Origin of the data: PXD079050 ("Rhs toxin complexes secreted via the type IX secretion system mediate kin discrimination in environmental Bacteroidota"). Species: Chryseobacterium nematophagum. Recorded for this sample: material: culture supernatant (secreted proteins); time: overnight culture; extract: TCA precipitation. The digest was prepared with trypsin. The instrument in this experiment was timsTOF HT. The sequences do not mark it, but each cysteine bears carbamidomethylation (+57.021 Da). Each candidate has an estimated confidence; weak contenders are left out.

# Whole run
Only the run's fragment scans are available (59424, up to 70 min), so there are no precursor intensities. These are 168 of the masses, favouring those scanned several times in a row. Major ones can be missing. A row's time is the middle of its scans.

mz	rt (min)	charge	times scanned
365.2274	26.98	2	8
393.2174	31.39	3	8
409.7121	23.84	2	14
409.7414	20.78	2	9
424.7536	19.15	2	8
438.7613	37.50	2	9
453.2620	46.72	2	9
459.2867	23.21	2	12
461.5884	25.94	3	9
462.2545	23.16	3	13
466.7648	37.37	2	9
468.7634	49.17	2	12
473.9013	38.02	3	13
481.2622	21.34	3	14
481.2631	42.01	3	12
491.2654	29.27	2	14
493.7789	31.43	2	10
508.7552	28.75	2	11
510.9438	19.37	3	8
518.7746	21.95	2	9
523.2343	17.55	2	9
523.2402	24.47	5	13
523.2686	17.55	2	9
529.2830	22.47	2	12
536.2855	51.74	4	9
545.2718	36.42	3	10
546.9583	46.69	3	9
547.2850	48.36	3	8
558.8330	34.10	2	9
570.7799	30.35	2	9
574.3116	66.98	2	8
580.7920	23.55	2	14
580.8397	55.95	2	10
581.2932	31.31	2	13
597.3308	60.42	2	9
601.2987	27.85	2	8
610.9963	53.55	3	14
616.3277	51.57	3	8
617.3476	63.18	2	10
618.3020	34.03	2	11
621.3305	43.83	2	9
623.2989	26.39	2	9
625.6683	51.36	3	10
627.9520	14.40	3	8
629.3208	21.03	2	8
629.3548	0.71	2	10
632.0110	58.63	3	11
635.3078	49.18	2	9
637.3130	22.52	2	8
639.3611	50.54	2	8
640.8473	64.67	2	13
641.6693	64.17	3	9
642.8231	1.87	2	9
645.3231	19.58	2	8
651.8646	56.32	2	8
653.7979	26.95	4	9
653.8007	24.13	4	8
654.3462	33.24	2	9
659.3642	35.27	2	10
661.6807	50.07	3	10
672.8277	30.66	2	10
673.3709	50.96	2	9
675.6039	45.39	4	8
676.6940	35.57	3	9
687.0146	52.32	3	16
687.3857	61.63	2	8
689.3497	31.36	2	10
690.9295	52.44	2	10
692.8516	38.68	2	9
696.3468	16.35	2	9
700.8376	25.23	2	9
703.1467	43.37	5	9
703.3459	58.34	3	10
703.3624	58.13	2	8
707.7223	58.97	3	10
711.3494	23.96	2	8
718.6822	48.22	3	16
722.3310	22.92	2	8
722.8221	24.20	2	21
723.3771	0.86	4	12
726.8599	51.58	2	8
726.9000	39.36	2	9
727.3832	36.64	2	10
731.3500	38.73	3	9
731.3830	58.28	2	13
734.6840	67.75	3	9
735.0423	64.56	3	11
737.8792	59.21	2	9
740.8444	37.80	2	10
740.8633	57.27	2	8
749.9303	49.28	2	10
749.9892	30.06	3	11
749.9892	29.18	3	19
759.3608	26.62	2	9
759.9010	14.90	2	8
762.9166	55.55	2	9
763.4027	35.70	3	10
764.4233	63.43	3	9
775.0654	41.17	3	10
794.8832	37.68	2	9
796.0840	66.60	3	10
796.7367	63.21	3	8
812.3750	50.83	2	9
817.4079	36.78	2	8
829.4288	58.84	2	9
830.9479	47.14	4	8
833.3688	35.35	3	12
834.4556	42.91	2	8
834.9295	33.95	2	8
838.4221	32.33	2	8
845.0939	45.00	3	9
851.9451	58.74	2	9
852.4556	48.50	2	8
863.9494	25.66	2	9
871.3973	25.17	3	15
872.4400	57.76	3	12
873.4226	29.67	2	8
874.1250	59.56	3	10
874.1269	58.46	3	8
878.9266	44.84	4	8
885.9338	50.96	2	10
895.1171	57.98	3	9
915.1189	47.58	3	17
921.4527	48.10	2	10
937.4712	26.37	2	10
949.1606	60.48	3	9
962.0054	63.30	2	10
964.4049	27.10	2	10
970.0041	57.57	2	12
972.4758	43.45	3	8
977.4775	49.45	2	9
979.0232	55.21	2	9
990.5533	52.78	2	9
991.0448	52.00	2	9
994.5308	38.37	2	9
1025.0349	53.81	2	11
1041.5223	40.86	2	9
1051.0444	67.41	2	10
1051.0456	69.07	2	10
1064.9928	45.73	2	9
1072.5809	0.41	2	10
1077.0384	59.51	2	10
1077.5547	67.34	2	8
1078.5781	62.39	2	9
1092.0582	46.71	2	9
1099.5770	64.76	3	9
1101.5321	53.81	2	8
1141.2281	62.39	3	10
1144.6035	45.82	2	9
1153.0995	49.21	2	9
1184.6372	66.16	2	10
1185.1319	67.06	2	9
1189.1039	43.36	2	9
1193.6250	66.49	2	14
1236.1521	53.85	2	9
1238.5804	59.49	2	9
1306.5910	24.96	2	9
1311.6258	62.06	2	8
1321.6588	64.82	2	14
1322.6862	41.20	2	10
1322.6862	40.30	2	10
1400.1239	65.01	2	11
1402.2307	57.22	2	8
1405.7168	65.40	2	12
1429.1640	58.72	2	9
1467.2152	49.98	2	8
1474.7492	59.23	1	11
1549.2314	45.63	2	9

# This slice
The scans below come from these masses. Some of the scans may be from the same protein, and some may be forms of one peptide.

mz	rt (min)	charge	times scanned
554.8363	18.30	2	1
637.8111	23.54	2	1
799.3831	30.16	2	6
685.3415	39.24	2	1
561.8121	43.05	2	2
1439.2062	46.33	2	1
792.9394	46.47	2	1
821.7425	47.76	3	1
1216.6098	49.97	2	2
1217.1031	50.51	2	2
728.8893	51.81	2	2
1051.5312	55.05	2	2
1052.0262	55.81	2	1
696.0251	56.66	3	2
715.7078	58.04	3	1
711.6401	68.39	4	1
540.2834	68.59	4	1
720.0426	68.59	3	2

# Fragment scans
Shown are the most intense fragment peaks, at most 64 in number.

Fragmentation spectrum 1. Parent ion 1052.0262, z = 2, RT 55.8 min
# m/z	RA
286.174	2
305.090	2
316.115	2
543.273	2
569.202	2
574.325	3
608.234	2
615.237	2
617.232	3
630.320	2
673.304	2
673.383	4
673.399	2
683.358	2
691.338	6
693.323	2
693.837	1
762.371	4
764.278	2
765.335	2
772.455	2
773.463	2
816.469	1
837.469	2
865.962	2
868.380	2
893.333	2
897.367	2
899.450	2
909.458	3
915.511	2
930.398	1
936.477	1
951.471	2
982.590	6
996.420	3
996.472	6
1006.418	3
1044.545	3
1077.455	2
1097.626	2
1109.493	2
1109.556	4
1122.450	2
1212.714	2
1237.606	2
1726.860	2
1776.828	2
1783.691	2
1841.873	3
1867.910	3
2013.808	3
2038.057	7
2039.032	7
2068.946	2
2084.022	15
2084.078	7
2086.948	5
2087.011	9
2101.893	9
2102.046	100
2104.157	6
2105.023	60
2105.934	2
Possible identities:
1. M[Oxidation]PNQ[Deamidated]EFEIDPIVVQALDK	50%
2. M[Oxidation]PN[Deamidated]QEFEIDPIVVQALDK	35%
Source protein: Citrate synthase (D1632_04080, A0A3M7LG39)
Identified fragments (best match): y5+ (574.33), y6+ (673.38), y7+ (772.46), y9+ (982.59), y10+ (1097.63), b5+ (617.23), b6+ (764.28), b7+ (893.33), b8+ (1006.42), b16+ (1841.87), y15-H2O+ (1726.86)

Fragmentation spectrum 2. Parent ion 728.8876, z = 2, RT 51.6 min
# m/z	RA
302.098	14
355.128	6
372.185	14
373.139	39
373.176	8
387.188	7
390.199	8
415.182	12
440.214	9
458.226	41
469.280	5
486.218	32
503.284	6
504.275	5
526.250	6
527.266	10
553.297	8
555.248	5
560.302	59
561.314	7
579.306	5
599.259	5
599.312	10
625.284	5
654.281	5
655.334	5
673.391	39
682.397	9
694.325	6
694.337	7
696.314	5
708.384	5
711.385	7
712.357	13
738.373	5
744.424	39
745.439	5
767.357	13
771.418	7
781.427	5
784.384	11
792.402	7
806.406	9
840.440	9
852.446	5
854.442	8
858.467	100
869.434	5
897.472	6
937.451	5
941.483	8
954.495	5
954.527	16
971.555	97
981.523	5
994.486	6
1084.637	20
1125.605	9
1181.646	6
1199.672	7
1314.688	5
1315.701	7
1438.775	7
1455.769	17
Possible identities:
1. AADDILNALGIQDK	99%
Source protein: Citrate synthase (D1632_04080, A0A3M7LG39)
Identified fragments: y3+ (390.20), y4+ (503.28), y5+ (560.30), y6+ (673.39), y7+ (744.42), y8+ (858.47), y9+ (971.56), y10+ (1084.64), y11+ (1199.67), y12+ (1314.69), b4+ (373.14), b5+ (486.22), b6+ (599.31), b8+ (784.38), b9+ (897.47), b10+ (954.50), y3-H2O+ (372.19), y3-NH3+ (373.18), y9-NH3+ (954.53), y11-H2O+ (1181.65), b4-H2O+ (355.13), b7-NH3+ (696.31), b8-NH3+ (767.36), b10-NH3+ (937.45), a5+ (458.23), internal ADD (302.10), internal ADDI (415.18), y12+ isotope (1315.70)

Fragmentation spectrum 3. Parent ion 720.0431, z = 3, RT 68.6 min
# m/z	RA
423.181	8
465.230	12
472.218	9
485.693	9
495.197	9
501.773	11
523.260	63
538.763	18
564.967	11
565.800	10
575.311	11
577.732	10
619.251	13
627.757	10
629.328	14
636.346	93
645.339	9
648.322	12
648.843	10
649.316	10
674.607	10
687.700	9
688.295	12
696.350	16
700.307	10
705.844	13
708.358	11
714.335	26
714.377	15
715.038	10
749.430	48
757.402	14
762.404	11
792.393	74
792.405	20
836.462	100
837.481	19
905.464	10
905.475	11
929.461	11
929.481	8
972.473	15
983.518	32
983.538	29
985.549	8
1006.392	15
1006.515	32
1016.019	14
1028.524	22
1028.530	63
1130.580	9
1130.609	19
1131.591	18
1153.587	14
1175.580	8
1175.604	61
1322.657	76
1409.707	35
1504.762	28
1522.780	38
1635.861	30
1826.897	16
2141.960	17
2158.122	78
Possible identities:
1. KKEEELGDVFFSLINYAR	90%
Source protein: Nucleoside triphosphate pyrophosphohydrolase (D1632_05185, A0A3M7LE23)
Identified fragments: y4+ (523.26), y5+ (636.35), y6+ (749.43), y7+ (836.46), y8+ (983.54), y9+ (1130.61), y9++ (565.80), b6+ (757.40), b8+ (929.46), b8++ (465.23), b9+ (1028.52), b10+ (1175.60), b11+ (1322.66), b12+ (1409.71), b13+ (1522.78), b14+ (1635.86), y17-H2O++ (1006.52), b12-H2O++ (696.35), b13-H2O+ (1504.76), b17-H2O++ (983.52), precursor-NH3+++ (714.38), precursor+ (2158.12)

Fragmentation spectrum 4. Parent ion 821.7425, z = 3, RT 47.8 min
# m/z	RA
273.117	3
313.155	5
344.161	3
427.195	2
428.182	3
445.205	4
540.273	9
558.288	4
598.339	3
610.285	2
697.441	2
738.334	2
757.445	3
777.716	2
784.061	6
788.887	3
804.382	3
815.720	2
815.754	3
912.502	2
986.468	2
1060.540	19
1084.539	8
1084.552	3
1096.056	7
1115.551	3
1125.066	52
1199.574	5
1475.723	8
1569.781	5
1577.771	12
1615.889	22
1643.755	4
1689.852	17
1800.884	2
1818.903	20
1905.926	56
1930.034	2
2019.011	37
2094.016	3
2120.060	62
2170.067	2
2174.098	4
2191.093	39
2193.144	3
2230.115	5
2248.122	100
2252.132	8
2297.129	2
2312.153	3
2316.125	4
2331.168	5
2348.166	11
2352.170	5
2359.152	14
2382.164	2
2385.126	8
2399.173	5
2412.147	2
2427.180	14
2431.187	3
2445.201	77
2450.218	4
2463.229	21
Possible identities:
1. NTGATLSEITYLDGDKGELFYR	99%
Source protein: Citrate synthase (D1632_04080, A0A3M7LG39)
Identified fragments: y4+ (598.34), y7+ (912.50), y9+ (1084.54), y10+ (1199.57), y12+ (1475.72), y13++ (788.89), y14+ (1689.85), y15+ (1818.90), y16+ (1905.93), y17+ (2019.01), y18+ (2120.06), y18++ (1060.54), y19+ (2191.09), y19++ (1096.06), y20+ (2248.12), b3+ (273.12), b4+ (344.16), b5+ (445.21), b6+ (558.29), y15-H2O+ (1800.88), y19-NH3+ (2174.10), y20-H2O+ (2230.12), y20-H2O++ (1115.55), y21-H2O+ (2331.17), b5-H2O+ (427.20), b5-NH3+ (428.18), b6-H2O+ (540.27)

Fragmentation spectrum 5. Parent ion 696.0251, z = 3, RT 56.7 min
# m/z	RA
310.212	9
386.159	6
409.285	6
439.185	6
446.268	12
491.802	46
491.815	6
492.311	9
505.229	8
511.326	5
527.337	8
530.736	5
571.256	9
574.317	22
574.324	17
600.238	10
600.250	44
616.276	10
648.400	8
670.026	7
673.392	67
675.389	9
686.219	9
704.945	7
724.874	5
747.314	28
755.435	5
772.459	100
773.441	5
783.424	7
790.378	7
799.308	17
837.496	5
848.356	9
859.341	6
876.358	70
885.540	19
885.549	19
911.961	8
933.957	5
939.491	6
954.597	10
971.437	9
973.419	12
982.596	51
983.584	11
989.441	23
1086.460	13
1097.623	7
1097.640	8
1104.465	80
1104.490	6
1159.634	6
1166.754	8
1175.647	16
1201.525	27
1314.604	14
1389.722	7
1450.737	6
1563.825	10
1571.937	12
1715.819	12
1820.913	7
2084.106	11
Possible identities:
1. MPNQEFEIDPIVVQALDK	95%
Source protein: Citrate synthase (D1632_04080, A0A3M7LG39)
Identified fragments: y4+ (446.27), y5+ (574.32), y6+ (673.39), y7+ (772.46), y8+ (885.54), y9+ (982.60), y9++ (491.80), y10+ (1097.62), b5+ (600.25), b6+ (747.31), b7+ (876.36), b8+ (989.44), b9+ (1104.47), b10+ (1201.53), b11+ (1314.60), y7-NH3+ (755.44), b7-NH3+ (859.34), b8-H2O+ (971.44), b9-H2O+ (1086.46), internal PIV (310.21), internal PIVV (409.29), internal FEID (505.23), internal PNQEF (616.28)
Likely also present: GCSDHEIPENAYIELVEQLKPIVK, charge 4, m/z 696.11; its peaks: b6+ (686.22), b7+ (799.31), y8+ (954.60), y10+ (1166.75), y13+ (1571.94)

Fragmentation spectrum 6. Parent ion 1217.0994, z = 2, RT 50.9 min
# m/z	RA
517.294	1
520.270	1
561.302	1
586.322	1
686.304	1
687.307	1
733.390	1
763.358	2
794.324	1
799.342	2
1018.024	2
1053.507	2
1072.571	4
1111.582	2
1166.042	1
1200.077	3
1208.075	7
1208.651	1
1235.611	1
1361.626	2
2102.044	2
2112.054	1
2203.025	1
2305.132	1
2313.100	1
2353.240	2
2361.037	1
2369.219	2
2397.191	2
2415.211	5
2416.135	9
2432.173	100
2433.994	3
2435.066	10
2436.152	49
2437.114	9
Possible identities:
1. VILN[Deamidated]YAGSSYEYPIVDSTIGDR	45%
Source protein: Citrate synthase (D1632_04080, A0A3M7LG39), if the peptide is right
Identified fragments: y5+ (561.30), y7+ (763.36), y10+ (1072.57), y11+ (1235.61), b12+ (1361.63), y20-H2O+ (2203.03), b5-H2O+ (586.32), precursor-H2O++ (1208.08)

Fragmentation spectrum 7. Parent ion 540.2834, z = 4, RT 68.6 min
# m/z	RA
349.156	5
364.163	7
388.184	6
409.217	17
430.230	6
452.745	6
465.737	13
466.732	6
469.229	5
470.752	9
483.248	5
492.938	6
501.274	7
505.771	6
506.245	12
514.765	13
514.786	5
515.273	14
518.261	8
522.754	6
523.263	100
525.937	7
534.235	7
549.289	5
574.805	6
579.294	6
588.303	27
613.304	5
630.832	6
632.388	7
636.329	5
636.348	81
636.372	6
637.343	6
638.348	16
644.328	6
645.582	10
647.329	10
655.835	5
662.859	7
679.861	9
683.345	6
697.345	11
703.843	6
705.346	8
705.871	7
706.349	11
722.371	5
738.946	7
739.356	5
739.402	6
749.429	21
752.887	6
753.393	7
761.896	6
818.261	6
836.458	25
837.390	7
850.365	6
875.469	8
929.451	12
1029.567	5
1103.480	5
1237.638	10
The same neutral mass as scan 3, in a different charge state and at about the same time. Recurring here: scan 3's b8+, y4+, y5+, y6+ and y7+.
Possible identities:
1. KKEEELGDVFFSLINYAR	99%
Source protein: Nucleoside triphosphate pyrophosphohydrolase (D1632_05185, A0A3M7LE23)
Identified fragments: y3+ (409.22), y4+ (523.26), y5+ (636.35), y6+ (749.43), y7+ (836.46), b4+ (515.27), b5+ (644.33), b8+ (929.45), b9++ (514.77), b10++ (588.30), b12++ (705.35), b13++ (761.90), b15++ (875.47), y4-NH3+ (506.25), b6-H2O+ (739.40), b10-H2O++ (579.29), b13-H2O++ (752.89), b13-NH3++ (753.39)

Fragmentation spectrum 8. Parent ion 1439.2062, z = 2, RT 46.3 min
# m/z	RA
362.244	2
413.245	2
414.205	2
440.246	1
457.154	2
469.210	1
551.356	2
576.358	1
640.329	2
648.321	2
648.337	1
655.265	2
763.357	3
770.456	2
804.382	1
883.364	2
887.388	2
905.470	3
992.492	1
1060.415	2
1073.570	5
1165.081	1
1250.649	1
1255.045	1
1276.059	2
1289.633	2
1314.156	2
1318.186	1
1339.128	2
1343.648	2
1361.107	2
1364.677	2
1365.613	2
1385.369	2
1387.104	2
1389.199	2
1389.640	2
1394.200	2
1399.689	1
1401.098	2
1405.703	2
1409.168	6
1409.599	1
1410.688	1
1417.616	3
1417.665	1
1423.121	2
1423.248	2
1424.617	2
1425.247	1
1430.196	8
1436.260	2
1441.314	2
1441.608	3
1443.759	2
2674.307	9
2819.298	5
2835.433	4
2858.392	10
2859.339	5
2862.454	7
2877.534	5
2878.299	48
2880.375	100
Possible identities:
1. SDNKVILNYAGSSYEYPIVDSTIGDR via the M+1 peak	55%
Source protein: Citrate synthase (D1632_04080, A0A3M7LG39), if the peptide is right
Identified fragments: y6+ (648.34), y7+ (763.36), y12+ (1364.68), y24+ (2674.31), b7+ (770.46), b6-NH3+ (640.33), precursor-NH3++ (1430.20)

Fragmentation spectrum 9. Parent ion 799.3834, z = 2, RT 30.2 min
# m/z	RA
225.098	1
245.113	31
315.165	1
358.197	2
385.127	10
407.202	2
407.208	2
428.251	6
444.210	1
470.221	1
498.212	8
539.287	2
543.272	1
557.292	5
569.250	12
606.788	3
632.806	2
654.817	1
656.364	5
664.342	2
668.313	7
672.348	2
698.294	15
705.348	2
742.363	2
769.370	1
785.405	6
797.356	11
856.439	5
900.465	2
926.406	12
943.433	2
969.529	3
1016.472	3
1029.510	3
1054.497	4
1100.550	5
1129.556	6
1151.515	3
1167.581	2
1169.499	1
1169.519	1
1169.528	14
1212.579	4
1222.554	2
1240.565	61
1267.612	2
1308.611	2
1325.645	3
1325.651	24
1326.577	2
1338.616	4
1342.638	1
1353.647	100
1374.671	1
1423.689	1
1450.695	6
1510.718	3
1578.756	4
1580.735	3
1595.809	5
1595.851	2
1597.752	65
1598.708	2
Possible identities: no peptide assigned

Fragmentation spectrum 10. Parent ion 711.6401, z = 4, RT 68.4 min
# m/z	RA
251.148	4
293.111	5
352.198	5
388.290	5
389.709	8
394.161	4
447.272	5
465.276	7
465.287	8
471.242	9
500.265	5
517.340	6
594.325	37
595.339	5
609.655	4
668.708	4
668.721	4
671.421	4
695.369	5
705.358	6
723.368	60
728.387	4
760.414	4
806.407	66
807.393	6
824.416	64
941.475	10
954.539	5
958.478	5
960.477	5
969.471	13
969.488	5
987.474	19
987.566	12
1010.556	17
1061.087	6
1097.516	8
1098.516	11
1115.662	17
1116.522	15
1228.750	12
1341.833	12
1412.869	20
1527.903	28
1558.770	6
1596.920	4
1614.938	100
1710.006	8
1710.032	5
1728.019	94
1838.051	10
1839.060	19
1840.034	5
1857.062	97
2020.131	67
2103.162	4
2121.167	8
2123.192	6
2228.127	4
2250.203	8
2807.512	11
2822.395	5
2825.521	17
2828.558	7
Possible identities:
1. HLTLEETYELSDALLKEDLLEIKK	50%
2. HLTLEETYELSDAILKEDLLEIKK	50%
Source protein: Nucleoside triphosphate pyrophosphohydrolase (D1632_05185, A0A3M7LE23)
Identified fragments (best match): y3+ (388.29), y4+ (517.34), y8+ (987.57), y9+ (1115.66), y10+ (1228.75), y11+ (1341.83), y11++ (671.42), y12+ (1412.87), y13+ (1527.90), y14+ (1614.94), y15+ (1728.02), y16+ (1857.06), y17+ (2020.13), y17++ (1010.56), y18+ (2121.17), y18++ (1061.09), y19+ (2250.20), b2+ (251.15), b3+ (352.20), b4+ (465.29), b5+ (594.33), b6+ (723.37), b7+ (824.42), b8+ (987.47), b9+ (1116.52), y14-H2O+ (1596.92), y15-H2O+ (1710.01), y16-H2O+ (1839.06), y16-NH3+ (1840.03), y18-H2O+ (2103.16), b4-H2O+ (447.27), b6-H2O+ (705.36), b7-H2O+ (806.41), b8-H2O+ (969.47), b9-H2O+ (1098.52), a6+ (695.37), internal YE (293.11), internal ETY (394.16), internal EDLL (471.24)

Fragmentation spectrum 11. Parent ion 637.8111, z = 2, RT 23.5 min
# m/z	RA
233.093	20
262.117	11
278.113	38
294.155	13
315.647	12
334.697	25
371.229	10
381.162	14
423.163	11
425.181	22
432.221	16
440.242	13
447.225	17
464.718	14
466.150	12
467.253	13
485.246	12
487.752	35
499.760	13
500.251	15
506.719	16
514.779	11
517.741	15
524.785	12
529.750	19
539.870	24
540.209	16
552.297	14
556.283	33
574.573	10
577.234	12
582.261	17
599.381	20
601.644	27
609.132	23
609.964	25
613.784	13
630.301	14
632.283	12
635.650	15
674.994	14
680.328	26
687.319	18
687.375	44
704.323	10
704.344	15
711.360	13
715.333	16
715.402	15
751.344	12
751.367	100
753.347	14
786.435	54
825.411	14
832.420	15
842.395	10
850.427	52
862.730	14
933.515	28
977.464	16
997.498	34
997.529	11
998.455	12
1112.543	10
Possible identities:
1. YNFVAEEM[Oxidation]KK	99%
Source protein: Citrate synthase (D1632_04080, A0A3M7LG39)
Identified fragments: y5+ (680.33), y6+ (751.37), y7+ (850.43), y8+ (997.50), y9++ (556.28), b2+ (278.11), b3+ (425.18), y7-CH4SO+ (786.44), y7-H2O+ (832.42), internal NFVA (432.22), internal FVAE (447.23)

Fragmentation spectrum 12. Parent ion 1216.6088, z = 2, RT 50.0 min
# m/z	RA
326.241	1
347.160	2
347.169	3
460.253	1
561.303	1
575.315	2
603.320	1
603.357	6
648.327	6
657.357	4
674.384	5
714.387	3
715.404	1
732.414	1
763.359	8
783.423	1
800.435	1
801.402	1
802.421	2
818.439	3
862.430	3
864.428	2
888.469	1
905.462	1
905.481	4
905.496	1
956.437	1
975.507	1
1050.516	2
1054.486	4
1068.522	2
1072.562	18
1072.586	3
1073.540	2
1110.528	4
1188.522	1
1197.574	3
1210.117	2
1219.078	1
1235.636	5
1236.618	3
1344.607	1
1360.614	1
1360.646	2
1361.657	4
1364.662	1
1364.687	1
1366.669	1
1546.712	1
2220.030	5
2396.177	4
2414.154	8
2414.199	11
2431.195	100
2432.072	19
Possible identities:
1. VILNYAGSSYEYPIVDSTIGDR	99%
Source protein: Citrate synthase (D1632_04080, A0A3M7LG39)
Identified fragments: y3+ (347.17), y4+ (460.25), y5+ (561.30), y6+ (648.33), y7+ (763.36), y8+ (862.43), y9+ (975.51), y10+ (1072.56), y11+ (1235.64), y12+ (1364.66), y20+ (2220.03), y20++ (1110.53), b3+ (326.24), b5+ (603.36), b6+ (674.38), b8+ (818.44), b9+ (905.48), b10+ (1068.52), b11+ (1197.57), b12+ (1360.65), b6-NH3+ (657.36), b7-NH3+ (714.39), b8-H2O+ (800.44), b8-NH3+ (801.40), b10-H2O+ (1050.52), b12+ isotope (1361.66)

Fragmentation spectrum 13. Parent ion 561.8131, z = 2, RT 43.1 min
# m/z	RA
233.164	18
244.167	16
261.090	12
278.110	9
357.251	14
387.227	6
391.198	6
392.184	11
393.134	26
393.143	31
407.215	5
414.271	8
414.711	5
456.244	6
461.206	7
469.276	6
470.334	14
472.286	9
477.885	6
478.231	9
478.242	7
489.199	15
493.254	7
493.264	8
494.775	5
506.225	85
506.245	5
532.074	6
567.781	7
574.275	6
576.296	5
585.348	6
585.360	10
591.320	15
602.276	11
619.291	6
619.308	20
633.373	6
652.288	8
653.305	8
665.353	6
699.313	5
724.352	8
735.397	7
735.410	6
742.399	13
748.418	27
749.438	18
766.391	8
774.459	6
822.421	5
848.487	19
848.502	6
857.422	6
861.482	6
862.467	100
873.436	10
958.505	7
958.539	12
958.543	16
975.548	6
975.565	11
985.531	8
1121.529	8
Possible identities:
1. FINYDIIPK	99%
Source protein: Patatin (D1632_02145, A0A3M7LDJ7)
Identified fragments: y2+ (244.17), y3+ (357.25), y4+ (470.33), y5+ (585.36), y6+ (748.42), y7+ (862.47), y8+ (975.55), b5+ (653.31), b6+ (766.39), y8-NH3+ (958.54), b8-H2O+ (958.51), a2+ (233.16), internal INY (391.20), internal YDI (392.18), internal NYD (393.14), internal INYD (506.23)

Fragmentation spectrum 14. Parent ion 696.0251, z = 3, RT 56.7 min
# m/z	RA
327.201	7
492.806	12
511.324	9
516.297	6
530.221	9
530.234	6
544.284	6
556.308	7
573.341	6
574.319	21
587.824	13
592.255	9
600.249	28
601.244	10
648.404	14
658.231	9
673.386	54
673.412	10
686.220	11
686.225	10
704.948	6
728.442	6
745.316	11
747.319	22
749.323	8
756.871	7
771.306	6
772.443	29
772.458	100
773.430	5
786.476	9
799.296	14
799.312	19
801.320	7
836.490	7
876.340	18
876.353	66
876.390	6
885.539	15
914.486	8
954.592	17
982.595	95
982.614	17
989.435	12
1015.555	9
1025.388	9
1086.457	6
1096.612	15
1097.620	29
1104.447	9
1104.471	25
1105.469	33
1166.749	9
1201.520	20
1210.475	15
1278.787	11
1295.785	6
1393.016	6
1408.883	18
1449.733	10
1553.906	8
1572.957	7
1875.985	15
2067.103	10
Same precursor as scan 5 and at about the same time. Recurring here: scan 5's b9+, b10+, y5+, y6+, y7+, y8+, y9+ and y10+.
Possible identities:
1. MPNQEFEIDPIVVQALDK	98%
Source protein: Citrate synthase (D1632_04080, A0A3M7LG39)
Identified fragments: y5+ (574.32), y6+ (673.39), y7+ (772.46), y8+ (885.54), y9+ (982.60), y10+ (1097.62), b5+ (600.25), b6+ (747.32), b7+ (876.35), b8+ (989.44), b9+ (1104.47), b10+ (1201.52), y5-H2O+ (556.31), b9-H2O+ (1086.46), internal VVQ (327.20), internal PNQEFE (745.32), b9+ isotope (1105.47)
Likely also present: GCSDHEIPENAYIELVEQLKPIVK, charge 4, m/z 696.11; its peaks: b6+ (686.22), y10+ (1166.75), b11+ (1210.48), y12+ (1408.88)

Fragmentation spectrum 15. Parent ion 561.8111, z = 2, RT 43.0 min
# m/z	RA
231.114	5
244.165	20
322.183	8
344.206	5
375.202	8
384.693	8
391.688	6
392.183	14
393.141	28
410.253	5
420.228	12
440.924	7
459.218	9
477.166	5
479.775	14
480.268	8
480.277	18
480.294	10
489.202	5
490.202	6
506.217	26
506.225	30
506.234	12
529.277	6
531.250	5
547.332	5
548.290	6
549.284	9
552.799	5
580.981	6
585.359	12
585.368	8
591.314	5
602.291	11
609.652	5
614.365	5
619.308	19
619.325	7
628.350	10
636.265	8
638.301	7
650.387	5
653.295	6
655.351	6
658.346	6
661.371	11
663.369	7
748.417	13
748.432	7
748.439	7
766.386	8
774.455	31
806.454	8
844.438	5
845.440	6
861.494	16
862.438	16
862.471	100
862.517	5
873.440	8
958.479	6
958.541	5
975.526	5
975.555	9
Same precursor as scan 13 and at about the same time. Recurring here: that scan's b5+, b6+, y2+, y5+, y6+, y7+ and y8+.
Possible identities:
1. FINYDIIPK	99%
Source protein: Patatin (D1632_02145, A0A3M7LDJ7)
Identified fragments: y2+ (244.17), y5+ (585.36), y6+ (748.42), y7+ (862.47), y8+ (975.56), b3+ (375.20), b5+ (653.30), b6+ (766.39), y7-NH3+ (845.44), y8-NH3+ (958.54), b5-NH3+ (636.27), b7-NH3+ (862.44), precursor-H2O++ (552.80), internal YDI (392.18), internal NYD (393.14), internal INYD (506.23)

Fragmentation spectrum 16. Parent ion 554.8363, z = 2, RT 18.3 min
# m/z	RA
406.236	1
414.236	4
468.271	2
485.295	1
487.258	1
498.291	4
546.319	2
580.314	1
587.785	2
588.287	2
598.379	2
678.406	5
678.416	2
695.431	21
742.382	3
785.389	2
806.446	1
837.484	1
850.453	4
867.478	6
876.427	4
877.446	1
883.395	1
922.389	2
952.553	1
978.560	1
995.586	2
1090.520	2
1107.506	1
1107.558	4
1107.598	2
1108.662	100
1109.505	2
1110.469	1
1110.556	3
Possible identities:
1. LKGDPIGRPR	99%
Source protein: Citrate synthase (D1632_04080, A0A3M7LG39)
Identified fragments: y4+ (485.30), y5+ (598.38), y6+ (695.43), y8+ (867.48), y9++ (498.29), b4+ (414.24), y4-NH3+ (468.27), y6-NH3+ (678.41), y8-NH3+ (850.45), precursor-NH3++ (546.32), precursor+ (1108.66)

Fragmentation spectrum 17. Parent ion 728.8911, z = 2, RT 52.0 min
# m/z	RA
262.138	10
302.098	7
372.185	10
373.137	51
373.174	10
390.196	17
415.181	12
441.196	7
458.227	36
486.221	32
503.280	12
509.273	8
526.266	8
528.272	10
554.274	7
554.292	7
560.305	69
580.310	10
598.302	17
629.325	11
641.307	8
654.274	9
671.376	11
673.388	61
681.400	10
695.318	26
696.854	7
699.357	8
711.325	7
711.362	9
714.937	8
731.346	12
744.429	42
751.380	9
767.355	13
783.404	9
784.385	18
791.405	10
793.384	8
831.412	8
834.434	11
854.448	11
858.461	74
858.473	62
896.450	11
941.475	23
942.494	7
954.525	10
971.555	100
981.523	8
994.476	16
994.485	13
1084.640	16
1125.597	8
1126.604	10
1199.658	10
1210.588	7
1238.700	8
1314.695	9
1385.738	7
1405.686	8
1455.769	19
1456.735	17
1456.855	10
Same precursor as scan 2 and at about the same time. Recurring here: that scan's y5+, y6+, y7+, y8+, y9+, y10+, y11+ and y12+.
Possible identities:
1. AADDILNALGIQDK	99%
Source protein: Citrate synthase (D1632_04080, A0A3M7LG39)
Identified fragments: y2+ (262.14), y3+ (390.20), y4+ (503.28), y5+ (560.31), y6+ (673.39), y7+ (744.43), y8+ (858.47), y9+ (971.56), y10+ (1084.64), y11+ (1199.66), y12+ (1314.70), y13+ (1385.74), b4+ (373.14), b5+ (486.22), b8+ (784.39), y3-H2O+ (372.19), y3-NH3+ (373.17), y9-NH3+ (954.53), b8-NH3+ (767.36), a5+ (458.23), internal ADD (302.10), internal ADDI (415.18)

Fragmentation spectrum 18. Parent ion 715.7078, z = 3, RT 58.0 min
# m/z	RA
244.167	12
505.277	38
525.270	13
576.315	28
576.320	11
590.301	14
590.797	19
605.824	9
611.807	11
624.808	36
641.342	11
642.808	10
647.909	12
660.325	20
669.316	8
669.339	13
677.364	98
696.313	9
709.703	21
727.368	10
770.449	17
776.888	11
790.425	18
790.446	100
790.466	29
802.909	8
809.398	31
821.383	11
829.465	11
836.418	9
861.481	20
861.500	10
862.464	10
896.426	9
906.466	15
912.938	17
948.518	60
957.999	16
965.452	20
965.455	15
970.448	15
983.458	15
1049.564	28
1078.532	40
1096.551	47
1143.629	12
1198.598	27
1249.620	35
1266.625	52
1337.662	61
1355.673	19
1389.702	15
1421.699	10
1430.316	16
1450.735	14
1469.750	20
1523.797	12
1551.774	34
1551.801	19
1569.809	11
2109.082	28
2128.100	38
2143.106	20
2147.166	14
Possible identities:
1. SAHPM[Oxidation]GVLSSLTSALTAFNPK	99%
Source protein: Citrate synthase (D1632_04080, A0A3M7LG39)
Identified fragments: y2+ (244.17), y4+ (505.28), y5+ (576.32), y6+ (677.36), y7+ (790.45), y8+ (861.48), y9+ (948.52), y10+ (1049.56), b7+ (696.31), b8+ (809.40), b9+ (896.43), b10+ (983.46), b11+ (1096.55), b13++ (642.81), b14+ (1355.67), b16+ (1569.81), y6-NH3+ (660.33), b10-H2O+ (965.45), b11-H2O+ (1078.53), b12-H2O++ (590.30), b13-H2O+ (1266.63), b14-H2O+ (1337.66), b14-H2O++ (669.34), b15-H2O+ (1450.74), b16-H2O+ (1551.77), precursor-H2O+++ (709.70)

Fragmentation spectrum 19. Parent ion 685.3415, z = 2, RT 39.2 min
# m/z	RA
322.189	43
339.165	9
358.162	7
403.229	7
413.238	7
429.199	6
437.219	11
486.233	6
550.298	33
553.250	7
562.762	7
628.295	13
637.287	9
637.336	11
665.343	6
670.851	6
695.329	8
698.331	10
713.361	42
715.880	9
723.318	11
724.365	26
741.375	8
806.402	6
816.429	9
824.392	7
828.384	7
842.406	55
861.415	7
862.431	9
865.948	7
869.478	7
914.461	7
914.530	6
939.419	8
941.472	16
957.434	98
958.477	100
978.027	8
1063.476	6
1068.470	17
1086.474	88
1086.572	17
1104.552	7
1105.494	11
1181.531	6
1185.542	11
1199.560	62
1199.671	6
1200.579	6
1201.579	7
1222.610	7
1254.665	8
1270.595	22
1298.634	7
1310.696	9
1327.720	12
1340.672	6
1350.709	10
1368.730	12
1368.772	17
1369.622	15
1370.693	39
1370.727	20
Possible identities:
1. VALEDEYFVER	99%
Source protein: Citrate synthase (D1632_04080, A0A3M7LG39)
Identified fragments: y3+ (403.23), y4+ (550.30), y5+ (713.36), y6+ (842.41), y7+ (957.43), y8+ (1086.47), y9+ (1199.56), y10+ (1270.60), b4+ (413.24), y6-H2O+ (824.39), y7-H2O+ (939.42), y8-H2O+ (1068.47), internal LED (358.16), internal ALED (429.20)

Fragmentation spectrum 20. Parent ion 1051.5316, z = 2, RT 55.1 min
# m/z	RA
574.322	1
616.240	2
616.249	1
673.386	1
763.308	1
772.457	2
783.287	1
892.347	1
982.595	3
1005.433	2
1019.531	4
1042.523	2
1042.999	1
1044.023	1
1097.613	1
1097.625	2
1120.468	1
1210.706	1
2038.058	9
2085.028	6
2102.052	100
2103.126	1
Compared with scan 5, this peptide measures about 16.00 Da heavier. Shared peaks include scan 5's y5+, y6+, y7+, y9+ and y10+. Moved by the same mass: that scan's b5+ to 616.24, b6+ to 763.31, b7+ to 892.35, b8+ to 1005.43, b9+ to 1120.47.
Possible identities:
1. M[Oxidation]PNQEFEIDPIVVQALDK	90%
Source protein: Citrate synthase (D1632_04080, A0A3M7LG39)
Identified fragments: y5+ (574.32), y6+ (673.39), y7+ (772.46), y9+ (982.60), y10+ (1097.63), y11+ (1210.71), b5+ (616.24), b6+ (763.31), b7+ (892.35), b8+ (1005.43), b9+ (1120.47), precursor-CH4SO++ (1019.53), precursor-H2O++ (1042.52), precursor-NH3++ (1043.00), precursor+ (2102.05)

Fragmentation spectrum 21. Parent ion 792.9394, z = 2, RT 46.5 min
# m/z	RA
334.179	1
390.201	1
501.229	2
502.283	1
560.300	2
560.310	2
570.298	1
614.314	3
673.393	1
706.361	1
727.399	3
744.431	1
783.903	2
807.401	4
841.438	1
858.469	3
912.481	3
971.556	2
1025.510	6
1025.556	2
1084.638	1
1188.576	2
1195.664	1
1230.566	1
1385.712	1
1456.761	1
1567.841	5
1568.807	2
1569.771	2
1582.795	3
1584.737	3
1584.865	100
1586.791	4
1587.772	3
Against scan 17, this peptide measures about 128.10 Da heavier. Recurring here: scan 17's y3+, y5+, y6+, y7+, y8+, y9+, y10+ and y13+. Shifted by that mass: that scan's b4+ to 501.23 (b5+ here), b5+ to 614.31 (b6+ here), b8+ to 912.48 (b9+ here).
Possible identities:
1. KAADDILNALGIQDK	99%
Source protein: Citrate synthase (D1632_04080, A0A3M7LG39)
Identified fragments: y3+ (390.20), y5+ (560.30), y6+ (673.39), y7+ (744.43), y8+ (858.47), y9+ (971.56), y10+ (1084.64), y13+ (1385.71), y14+ (1456.76), b5+ (501.23), b6+ (614.31), b7+ (727.40), b8+ (841.44), b9+ (912.48), b10+ (1025.56), b12+ (1195.66), precursor+ (1584.87)

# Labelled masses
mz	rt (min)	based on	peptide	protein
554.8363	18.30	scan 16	LKGDPIGRPR	Citrate synthase (A0A3M7LG39)
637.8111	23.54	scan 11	YNFVAEEM[Oxidation]KK	Citrate synthase (A0A3M7LG39)
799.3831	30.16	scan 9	not assigned	-
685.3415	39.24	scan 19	VALEDEYFVER	Citrate synthase (A0A3M7LG39)
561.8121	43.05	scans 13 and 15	FINYDIIPK	Patatin (A0A3M7LDJ7)
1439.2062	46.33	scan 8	SDNKVILNYAGSSYEYPIVDSTIGDR via the M+1 peak (uncertain)	Citrate synthase (A0A3M7LG39), if the peptide is right
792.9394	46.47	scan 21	KAADDILNALGIQDK	Citrate synthase (A0A3M7LG39)
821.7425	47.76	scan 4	NTGATLSEITYLDGDKGELFYR	Citrate synthase (A0A3M7LG39)
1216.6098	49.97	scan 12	VILNYAGSSYEYPIVDSTIGDR	Citrate synthase (A0A3M7LG39)
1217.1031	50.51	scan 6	VILN[Deamidated]YAGSSYEYPIVDSTIGDR (only a guess)	Citrate synthase (A0A3M7LG39), if the peptide is right
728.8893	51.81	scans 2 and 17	AADDILNALGIQDK	Citrate synthase (A0A3M7LG39)
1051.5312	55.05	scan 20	M[Oxidation]PNQEFEIDPIVVQALDK	Citrate synthase (A0A3M7LG39)
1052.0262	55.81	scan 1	M[Oxidation]PNQ[Deamidated]EFEIDPIVVQALDK (site uncertain)	Citrate synthase (A0A3M7LG39)
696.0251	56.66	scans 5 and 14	MPNQEFEIDPIVVQALDK	Citrate synthase (A0A3M7LG39)
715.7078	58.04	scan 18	SAHPM[Oxidation]GVLSSLTSALTAFNPK	Citrate synthase (A0A3M7LG39)
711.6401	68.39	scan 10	HLTLEETYELSDALLKEDLLEIKK (I or L uncertain)	Nucleoside triphosphate pyrophosphohydrolase (A0A3M7LE23)
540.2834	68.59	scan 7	KKEEELGDVFFSLINYAR	Nucleoside triphosphate pyrophosphohydrolase (A0A3M7LE23)
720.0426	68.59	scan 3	KKEEELGDVFFSLINYAR	Nucleoside triphosphate pyrophosphohydrolase (A0A3M7LE23)

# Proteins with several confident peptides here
- Scans 1, 2, 4, 5, 11, 12, 14, 16, 17, 18, 19, 20 and 21: 9 peptides of Citrate synthase (D1632_04080, A0A3M7LG39). These scans cover residues 6-27, 49-70, 111-120, 128-148, 205-222, 322-336, 347-357 and 402-411 of its 428 residues. Scans 6 and 8 may belong here too.
- Scans 3, 7 and 10: 2 peptides of Nucleoside triphosphate pyrophosphohydrolase (D1632_05185, A0A3M7LE23). These scans cover residues 38-61 and 184-201 of its 255 residues.